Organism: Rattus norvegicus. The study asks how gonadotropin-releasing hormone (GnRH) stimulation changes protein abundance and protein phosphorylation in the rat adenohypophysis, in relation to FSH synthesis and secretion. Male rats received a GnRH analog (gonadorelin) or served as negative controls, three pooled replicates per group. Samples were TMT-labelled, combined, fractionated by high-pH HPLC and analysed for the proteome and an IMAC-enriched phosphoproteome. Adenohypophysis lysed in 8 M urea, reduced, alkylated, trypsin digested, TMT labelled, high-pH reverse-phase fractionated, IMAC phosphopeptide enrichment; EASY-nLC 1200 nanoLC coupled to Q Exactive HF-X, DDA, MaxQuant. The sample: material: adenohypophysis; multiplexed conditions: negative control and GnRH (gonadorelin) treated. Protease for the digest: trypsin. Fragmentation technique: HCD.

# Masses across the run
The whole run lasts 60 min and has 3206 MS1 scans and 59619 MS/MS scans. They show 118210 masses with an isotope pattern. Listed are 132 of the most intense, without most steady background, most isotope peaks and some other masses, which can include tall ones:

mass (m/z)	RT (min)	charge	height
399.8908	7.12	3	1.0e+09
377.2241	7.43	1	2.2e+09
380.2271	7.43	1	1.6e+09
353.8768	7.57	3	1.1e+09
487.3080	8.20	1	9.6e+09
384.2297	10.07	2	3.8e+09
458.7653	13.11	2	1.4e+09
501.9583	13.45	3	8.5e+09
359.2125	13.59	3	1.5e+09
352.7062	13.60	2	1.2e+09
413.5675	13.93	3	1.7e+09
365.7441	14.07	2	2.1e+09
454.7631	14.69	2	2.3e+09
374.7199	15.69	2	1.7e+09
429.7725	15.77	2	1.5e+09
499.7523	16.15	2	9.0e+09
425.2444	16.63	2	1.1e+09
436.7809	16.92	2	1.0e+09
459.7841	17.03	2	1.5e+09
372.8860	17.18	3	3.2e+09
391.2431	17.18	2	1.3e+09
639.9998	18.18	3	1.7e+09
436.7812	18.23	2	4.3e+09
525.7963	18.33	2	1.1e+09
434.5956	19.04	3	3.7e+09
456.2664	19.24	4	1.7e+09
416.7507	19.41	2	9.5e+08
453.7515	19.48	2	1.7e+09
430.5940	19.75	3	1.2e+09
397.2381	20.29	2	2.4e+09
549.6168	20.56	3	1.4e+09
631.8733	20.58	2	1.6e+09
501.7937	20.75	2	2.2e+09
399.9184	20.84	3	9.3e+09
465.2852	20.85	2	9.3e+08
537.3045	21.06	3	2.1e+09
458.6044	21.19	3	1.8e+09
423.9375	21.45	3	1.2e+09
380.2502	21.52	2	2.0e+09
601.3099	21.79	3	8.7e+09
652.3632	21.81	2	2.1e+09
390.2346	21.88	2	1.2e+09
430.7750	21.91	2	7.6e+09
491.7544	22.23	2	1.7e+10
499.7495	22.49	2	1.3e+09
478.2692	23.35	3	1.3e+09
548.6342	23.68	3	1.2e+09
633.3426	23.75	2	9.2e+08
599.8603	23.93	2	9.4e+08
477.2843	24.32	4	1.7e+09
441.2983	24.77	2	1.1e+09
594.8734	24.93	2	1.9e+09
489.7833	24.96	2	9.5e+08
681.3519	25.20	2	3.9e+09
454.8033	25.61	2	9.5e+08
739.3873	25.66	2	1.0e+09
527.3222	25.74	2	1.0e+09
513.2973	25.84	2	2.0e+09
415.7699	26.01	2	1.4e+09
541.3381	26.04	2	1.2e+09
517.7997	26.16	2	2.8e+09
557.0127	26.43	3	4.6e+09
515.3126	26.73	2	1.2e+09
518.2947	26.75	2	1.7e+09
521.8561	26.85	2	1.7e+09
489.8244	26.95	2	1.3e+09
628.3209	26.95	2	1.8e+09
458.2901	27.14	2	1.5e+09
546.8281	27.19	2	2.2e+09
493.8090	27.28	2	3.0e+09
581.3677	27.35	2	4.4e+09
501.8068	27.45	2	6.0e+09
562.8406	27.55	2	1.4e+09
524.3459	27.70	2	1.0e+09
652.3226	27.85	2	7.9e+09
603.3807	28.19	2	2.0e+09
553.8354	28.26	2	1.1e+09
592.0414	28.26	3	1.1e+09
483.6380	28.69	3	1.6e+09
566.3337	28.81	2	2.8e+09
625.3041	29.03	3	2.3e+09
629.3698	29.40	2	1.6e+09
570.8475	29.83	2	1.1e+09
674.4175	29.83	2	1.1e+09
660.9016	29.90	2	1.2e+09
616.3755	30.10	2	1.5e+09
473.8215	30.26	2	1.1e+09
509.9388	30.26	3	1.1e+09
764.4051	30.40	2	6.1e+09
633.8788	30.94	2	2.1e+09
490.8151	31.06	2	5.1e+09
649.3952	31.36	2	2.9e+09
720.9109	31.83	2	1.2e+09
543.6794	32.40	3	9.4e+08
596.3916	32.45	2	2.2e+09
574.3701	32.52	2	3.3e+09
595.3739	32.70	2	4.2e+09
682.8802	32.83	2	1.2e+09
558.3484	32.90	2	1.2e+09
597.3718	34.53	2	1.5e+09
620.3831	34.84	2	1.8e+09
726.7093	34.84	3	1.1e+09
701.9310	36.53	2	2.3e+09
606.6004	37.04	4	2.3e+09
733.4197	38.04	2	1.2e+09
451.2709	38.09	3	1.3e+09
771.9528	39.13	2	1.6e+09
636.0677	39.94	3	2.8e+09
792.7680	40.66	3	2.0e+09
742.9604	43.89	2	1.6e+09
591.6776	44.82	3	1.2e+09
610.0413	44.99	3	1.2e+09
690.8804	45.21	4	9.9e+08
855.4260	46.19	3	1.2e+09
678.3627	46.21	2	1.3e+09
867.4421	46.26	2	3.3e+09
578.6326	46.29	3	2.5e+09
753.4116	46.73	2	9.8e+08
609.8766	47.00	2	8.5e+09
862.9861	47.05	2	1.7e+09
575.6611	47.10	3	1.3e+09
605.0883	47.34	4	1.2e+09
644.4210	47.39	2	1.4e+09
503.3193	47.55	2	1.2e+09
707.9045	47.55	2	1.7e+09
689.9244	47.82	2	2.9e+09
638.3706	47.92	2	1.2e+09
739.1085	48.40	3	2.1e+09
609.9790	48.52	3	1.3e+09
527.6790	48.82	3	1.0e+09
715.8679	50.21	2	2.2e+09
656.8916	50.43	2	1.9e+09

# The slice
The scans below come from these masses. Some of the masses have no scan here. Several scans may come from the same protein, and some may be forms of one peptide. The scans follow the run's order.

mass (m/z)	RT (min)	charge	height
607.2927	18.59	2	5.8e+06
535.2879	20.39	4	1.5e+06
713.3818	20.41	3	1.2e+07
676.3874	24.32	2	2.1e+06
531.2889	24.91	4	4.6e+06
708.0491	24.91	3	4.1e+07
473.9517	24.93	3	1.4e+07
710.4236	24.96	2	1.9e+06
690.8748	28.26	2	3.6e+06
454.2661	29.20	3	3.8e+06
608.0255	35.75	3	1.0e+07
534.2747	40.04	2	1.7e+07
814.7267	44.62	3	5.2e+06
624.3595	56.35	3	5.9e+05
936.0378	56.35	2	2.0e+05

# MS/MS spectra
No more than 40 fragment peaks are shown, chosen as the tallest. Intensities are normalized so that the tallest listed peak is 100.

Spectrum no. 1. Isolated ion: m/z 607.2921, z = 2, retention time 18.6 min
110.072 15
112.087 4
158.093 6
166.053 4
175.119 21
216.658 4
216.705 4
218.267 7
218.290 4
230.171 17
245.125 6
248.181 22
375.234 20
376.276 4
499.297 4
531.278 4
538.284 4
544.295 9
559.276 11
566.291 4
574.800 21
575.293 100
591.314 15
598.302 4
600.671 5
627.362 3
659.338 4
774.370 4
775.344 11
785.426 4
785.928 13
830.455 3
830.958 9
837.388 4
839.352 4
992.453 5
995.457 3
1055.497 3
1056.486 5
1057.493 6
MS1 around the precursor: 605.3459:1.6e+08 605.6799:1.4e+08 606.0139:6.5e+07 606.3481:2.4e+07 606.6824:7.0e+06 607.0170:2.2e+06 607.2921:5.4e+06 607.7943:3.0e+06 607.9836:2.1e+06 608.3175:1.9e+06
Possible sequences:
#1 [TMT6plex]-M[Oxidation]MN[Deamidated]TDLSR: 90%
#2 [TMT6plex]-MM[Oxidation]N[Deamidated]TDLSR: 10%
Annotated peaks under the best match: 112.087: R-NH3 immonium, 158.093: y1-NH3, 175.119: y1, 230.171: cleaved tag, 245.125: y2-NH3, 375.234: y3, 559.276: b3-CH4SO, 575.293: precursor-CH4SO^2, 591.314: y5, 837.388: y7, 839.352: b5

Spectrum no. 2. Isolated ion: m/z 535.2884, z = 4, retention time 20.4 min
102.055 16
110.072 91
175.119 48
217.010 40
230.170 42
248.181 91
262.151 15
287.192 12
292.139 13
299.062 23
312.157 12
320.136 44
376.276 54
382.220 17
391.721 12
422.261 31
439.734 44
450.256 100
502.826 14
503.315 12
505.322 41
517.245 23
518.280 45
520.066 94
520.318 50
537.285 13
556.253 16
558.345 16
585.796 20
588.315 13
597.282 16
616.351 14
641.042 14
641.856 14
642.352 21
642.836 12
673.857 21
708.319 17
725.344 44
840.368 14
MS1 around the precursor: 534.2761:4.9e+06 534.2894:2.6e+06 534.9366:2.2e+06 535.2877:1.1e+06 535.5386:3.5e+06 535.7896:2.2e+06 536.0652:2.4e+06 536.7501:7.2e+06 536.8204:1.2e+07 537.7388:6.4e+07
Possible sequences:
#1 [TMT6plex]-M[Oxidation]DGEK[TMT6plex]PVDASEEK[TMT6plex]: 90%
Annotated peaks: 102.055: E immonium, 230.170: cleaved tag, 376.276: y1, 505.322: y2, 518.280: b5^2, 616.351: b7^2, 673.857: b8^2

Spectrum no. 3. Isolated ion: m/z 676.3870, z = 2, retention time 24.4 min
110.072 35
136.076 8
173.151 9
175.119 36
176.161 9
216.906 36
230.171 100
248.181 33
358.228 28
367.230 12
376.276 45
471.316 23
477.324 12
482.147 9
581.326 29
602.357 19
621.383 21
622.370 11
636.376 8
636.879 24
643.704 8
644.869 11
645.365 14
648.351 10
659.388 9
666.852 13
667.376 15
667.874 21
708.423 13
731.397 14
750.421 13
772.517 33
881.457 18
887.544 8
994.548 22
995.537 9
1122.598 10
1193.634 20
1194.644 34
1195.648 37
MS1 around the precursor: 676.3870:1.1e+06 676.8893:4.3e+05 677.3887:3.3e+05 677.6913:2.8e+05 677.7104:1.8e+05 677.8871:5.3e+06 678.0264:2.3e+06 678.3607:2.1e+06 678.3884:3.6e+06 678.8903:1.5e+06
Possible sequences:
#1 [TMT6plex]-QLMEGSTK[TMT6plex]: 99%
Annotated peaks: 230.171: cleaved tag, 358.228: b1, 376.276: y1, 471.316: b2, 477.324: y2, 602.357: b3, 621.383: y4, 667.376: precursor-H2O^2, 667.874: precursor-NH3^2, 731.397: b4, 750.421: y5, 881.457: y6, 994.548: y7

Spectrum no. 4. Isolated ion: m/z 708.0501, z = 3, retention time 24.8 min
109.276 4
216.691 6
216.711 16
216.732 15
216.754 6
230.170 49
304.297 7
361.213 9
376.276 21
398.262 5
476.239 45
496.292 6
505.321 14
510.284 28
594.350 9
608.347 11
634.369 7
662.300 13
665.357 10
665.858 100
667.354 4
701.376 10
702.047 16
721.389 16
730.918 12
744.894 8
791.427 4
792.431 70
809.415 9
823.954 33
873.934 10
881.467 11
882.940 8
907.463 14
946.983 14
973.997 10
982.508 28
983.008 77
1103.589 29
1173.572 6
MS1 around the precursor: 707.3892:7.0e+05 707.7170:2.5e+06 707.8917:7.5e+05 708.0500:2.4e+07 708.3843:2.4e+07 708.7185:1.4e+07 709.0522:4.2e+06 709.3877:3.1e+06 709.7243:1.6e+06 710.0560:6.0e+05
Compared with scan 2, the neutral mass is about 16.00 Da lighter. The peaks in common include scan 2's y1 and y2. Moved by the same mass, divided by the ion's charge: scan 2's b5^2 to 510.284, b7^2 to 608.347, b8^2 to 665.858.
Possible sequences:
#1 [TMT6plex]-MDGEK[TMT6plex]PVDASEEK[TMT6plex]: 99%
Annotated peaks: 230.170: cleaved tag, 361.213: b1, 376.276: y1, 476.239: b2, 505.321: y2, 510.284: b5^2, 608.347: b7^2, 634.369: y3, 662.300: b4, 665.858: b8^2, 701.376: b9^2, 702.047: precursor-H2O^3, 721.389: y4, 730.918: y9^2, 744.894: b10^2, 792.431: y5, 809.415: b11^2, 823.954: y11^2, 873.934: b12^2, 881.467: y12^2, 907.463: y6, 1103.589: y8

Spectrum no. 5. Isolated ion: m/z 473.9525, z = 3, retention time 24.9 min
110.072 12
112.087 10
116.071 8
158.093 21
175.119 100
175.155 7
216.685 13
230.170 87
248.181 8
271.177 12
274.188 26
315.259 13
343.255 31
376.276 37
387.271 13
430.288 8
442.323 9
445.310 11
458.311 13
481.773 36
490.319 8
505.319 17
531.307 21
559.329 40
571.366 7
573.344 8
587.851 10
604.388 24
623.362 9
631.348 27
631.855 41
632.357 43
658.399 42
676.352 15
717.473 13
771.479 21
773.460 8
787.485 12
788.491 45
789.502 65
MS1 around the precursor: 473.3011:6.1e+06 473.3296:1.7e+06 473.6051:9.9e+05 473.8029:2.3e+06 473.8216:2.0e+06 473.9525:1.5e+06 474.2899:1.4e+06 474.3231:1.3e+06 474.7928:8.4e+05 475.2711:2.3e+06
Possible sequences:
#1 [TMT6plex]-K[TMT6plex]MEDVIAR: 99%
Annotated peaks: 112.087: R-NH3 immonium, 158.093: y1-NH3, 175.119: y1, 230.170: cleaved tag, 458.311: y4, 481.773: b4^2, 531.307: b5^2, 573.344: y5, 587.851: b6^2, 623.362: b7^2

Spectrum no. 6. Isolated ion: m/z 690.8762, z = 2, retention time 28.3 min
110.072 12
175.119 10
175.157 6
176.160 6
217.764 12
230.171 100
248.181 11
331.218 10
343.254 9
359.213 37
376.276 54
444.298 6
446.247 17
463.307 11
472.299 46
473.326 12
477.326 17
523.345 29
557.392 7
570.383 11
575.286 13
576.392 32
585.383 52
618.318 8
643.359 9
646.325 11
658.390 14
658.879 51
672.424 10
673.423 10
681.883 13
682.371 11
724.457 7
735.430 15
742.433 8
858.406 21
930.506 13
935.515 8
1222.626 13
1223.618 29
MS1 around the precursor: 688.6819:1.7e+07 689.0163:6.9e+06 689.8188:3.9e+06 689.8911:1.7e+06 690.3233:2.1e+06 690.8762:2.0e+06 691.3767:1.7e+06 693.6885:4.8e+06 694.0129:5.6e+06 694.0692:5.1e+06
Possible sequences:
#1 [TMT6plex]-TDEAPDFK[TMT6plex]: 99%
Annotated peaks: 230.171: cleaved tag, 331.218: b1, 359.213: y4-H2O^2, 376.276: y1, 446.247: b2, 523.345: y2, 575.286: b3, 646.325: b4, 682.371: precursor-NH3^2, 735.430: y4, 858.406: b6, 935.515: y6

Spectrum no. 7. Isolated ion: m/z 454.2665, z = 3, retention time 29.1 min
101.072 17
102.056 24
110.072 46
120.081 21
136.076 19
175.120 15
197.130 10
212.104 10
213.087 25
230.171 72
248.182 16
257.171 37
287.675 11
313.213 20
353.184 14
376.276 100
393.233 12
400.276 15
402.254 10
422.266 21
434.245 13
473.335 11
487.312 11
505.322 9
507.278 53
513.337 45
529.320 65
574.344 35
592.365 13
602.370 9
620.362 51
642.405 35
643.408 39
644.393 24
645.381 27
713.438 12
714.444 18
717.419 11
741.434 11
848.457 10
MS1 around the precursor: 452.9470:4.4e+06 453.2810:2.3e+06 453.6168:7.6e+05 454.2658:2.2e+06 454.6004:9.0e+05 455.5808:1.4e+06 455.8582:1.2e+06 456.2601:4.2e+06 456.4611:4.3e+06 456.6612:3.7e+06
Possible sequences:
#1 [TMT6plex]-YNLPMHK[TMT6plex]: 99%
Annotated peaks: 110.072: H immonium, 136.076: Y immonium, 230.171: cleaved tag, 257.171: y2^2, 376.276: y1, 393.233: b1, 507.278: b2, 513.337: y2, 592.365: a3, 620.362: b3, 717.419: b4, 741.434: y4, 848.457: b5

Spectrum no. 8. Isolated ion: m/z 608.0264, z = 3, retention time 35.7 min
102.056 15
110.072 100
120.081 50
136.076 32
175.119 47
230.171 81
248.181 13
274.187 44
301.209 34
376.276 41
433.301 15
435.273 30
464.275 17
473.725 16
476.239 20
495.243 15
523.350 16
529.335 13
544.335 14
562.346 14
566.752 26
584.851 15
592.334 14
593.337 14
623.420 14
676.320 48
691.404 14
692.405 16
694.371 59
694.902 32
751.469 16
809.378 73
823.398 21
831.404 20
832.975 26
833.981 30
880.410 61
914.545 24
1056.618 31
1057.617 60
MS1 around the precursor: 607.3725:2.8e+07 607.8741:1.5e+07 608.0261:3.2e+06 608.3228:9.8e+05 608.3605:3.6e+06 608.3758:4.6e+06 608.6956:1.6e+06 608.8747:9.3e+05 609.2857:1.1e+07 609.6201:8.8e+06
Possible sequences:
#1 [TMT6plex]-K[TMT6plex]AGQTLSQDLFR: 90%
Annotated peaks: 120.081: F immonium, 175.119: y1, 230.171: cleaved tag, 435.273: y3, 529.335: b6^2

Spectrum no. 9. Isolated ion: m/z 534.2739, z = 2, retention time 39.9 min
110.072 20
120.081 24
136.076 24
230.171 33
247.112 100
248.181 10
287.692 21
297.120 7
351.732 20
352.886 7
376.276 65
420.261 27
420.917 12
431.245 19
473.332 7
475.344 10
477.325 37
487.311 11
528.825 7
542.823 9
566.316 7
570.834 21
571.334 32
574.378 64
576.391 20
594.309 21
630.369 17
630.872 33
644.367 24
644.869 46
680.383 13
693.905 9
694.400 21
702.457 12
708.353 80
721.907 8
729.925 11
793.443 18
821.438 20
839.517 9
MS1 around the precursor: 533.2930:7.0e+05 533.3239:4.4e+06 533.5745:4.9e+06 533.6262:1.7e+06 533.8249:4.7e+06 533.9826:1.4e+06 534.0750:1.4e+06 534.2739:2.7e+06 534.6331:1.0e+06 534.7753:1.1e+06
Possible sequences:
#1 [TMT6plex]-SNYNLPM: 90%
Annotated peaks: 136.076: Y immonium, 230.171: cleaved tag, 247.112: y2, 431.245: b2, 566.316: a3, 594.309: b3, 708.353: b4, 793.443: a5, 821.438: b5

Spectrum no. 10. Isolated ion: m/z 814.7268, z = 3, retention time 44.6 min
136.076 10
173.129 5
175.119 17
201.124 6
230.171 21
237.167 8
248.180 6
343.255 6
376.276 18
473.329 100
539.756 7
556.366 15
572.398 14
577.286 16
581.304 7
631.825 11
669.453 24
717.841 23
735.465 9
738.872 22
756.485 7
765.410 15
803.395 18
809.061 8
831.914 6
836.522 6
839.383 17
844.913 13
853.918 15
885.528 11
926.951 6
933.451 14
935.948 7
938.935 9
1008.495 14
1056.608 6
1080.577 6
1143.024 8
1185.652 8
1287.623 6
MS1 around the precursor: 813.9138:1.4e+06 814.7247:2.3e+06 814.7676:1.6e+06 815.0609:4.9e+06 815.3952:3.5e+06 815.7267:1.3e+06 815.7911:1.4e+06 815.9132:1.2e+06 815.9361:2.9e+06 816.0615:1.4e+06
Possible sequences:
#1 [TMT6plex]-MTDTERDQIDQDAQIFMR: 90%
Annotated peaks: 175.119: y1, 230.171: cleaved tag, 539.756: b7^2, 577.286: b3, 717.841: b10^2, 765.410: y6, 839.383: b12^2, 933.451: y15^2, 938.935: b14^2, 1008.495: y8

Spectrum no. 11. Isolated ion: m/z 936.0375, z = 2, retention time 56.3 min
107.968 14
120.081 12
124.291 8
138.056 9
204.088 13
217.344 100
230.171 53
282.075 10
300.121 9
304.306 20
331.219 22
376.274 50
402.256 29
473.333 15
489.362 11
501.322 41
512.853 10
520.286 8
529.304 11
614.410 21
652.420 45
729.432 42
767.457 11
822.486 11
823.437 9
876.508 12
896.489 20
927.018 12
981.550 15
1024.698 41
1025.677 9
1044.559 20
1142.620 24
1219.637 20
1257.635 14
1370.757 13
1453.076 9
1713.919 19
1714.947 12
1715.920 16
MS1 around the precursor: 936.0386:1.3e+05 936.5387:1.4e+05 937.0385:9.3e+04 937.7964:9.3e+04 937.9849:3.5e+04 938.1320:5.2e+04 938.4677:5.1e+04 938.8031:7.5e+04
Possible sequences:
#1 [TMT6plex]-TAVLDFVEDYLK[TMT6plex]: 99%
Annotated peaks: 120.081: F immonium, 230.171: cleaved tag, 331.219: b1, 376.274: y1, 402.256: b2, 473.333: a3, 489.362: y2, 501.322: b3, 614.410: b4, 652.420: y3, 729.432: b5, 767.457: y4, 876.508: b6, 896.489: y5, 927.018: precursor-H2O^2, 1142.620: y7, 1219.637: b9, 1257.635: y8, 1370.757: y9

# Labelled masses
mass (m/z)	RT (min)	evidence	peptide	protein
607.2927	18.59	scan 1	[TMT6plex]-M[Oxidation]MN[Deamidated]TDLSR (site uncertain)	Rpl4
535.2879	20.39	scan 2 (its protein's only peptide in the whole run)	[TMT6plex]-M[Oxidation]DGEK[TMT6plex]PVDASEEK[TMT6plex]	Tars1 (rests on one peptide)
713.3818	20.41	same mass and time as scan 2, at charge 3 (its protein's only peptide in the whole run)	[TMT6plex]-M[Oxidation]DGEK[TMT6plex]PVDASEEK[TMT6plex]	Tars1 (rests on one peptide)
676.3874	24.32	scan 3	[TMT6plex]-QLMEGSTK[TMT6plex]	Hibch
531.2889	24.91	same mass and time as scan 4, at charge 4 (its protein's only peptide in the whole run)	[TMT6plex]-MDGEK[TMT6plex]PVDASEEK[TMT6plex]	Tars1 (rests on one peptide)
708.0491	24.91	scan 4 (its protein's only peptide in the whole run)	[TMT6plex]-MDGEK[TMT6plex]PVDASEEK[TMT6plex]	Tars1 (rests on one peptide)
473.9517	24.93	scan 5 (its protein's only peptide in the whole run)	[TMT6plex]-K[TMT6plex]MEDVIAR	Rgs7 (rests on one peptide)
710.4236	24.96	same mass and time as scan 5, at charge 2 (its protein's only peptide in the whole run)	[TMT6plex]-K[TMT6plex]MEDVIAR	Rgs7 (rests on one peptide)
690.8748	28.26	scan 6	[TMT6plex]-TDEAPDFK[TMT6plex]	Itsn1
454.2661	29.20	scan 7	[TMT6plex]-YNLPMHK[TMT6plex]	Rpl4
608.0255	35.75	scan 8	[TMT6plex]-K[TMT6plex]AGQTLSQDLFR	Hibch
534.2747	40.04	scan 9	[TMT6plex]-SNYNLPM	Rpl4
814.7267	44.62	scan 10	[TMT6plex]-MTDTERDQIDQDAQIFMR	Stx18
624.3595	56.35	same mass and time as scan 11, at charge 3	[TMT6plex]-TAVLDFVEDYLK[TMT6plex]	Stx18
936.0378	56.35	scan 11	[TMT6plex]-TAVLDFVEDYLK[TMT6plex]	Stx18

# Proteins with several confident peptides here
- Scans 1, 7 and 9: 3 peptides of Large ribosomal subunit protein uL4 (Rpl4, P50878). These scans cover residues 275-291 of its 421 residues.
- Scans 3 and 8: 2 peptides of 3-hydroxyisobutyryl-CoA hydrolase, mitochondrial (Hibch, Q5XIE6). These scans cover residues 107-118 and 312-319 of its 385 residues.
- Scans 10 and 11: 2 peptides of Syntaxin-18 (Stx18, Q68FW4). These scans cover residues 88-105 and 132-143 of its 334 residues.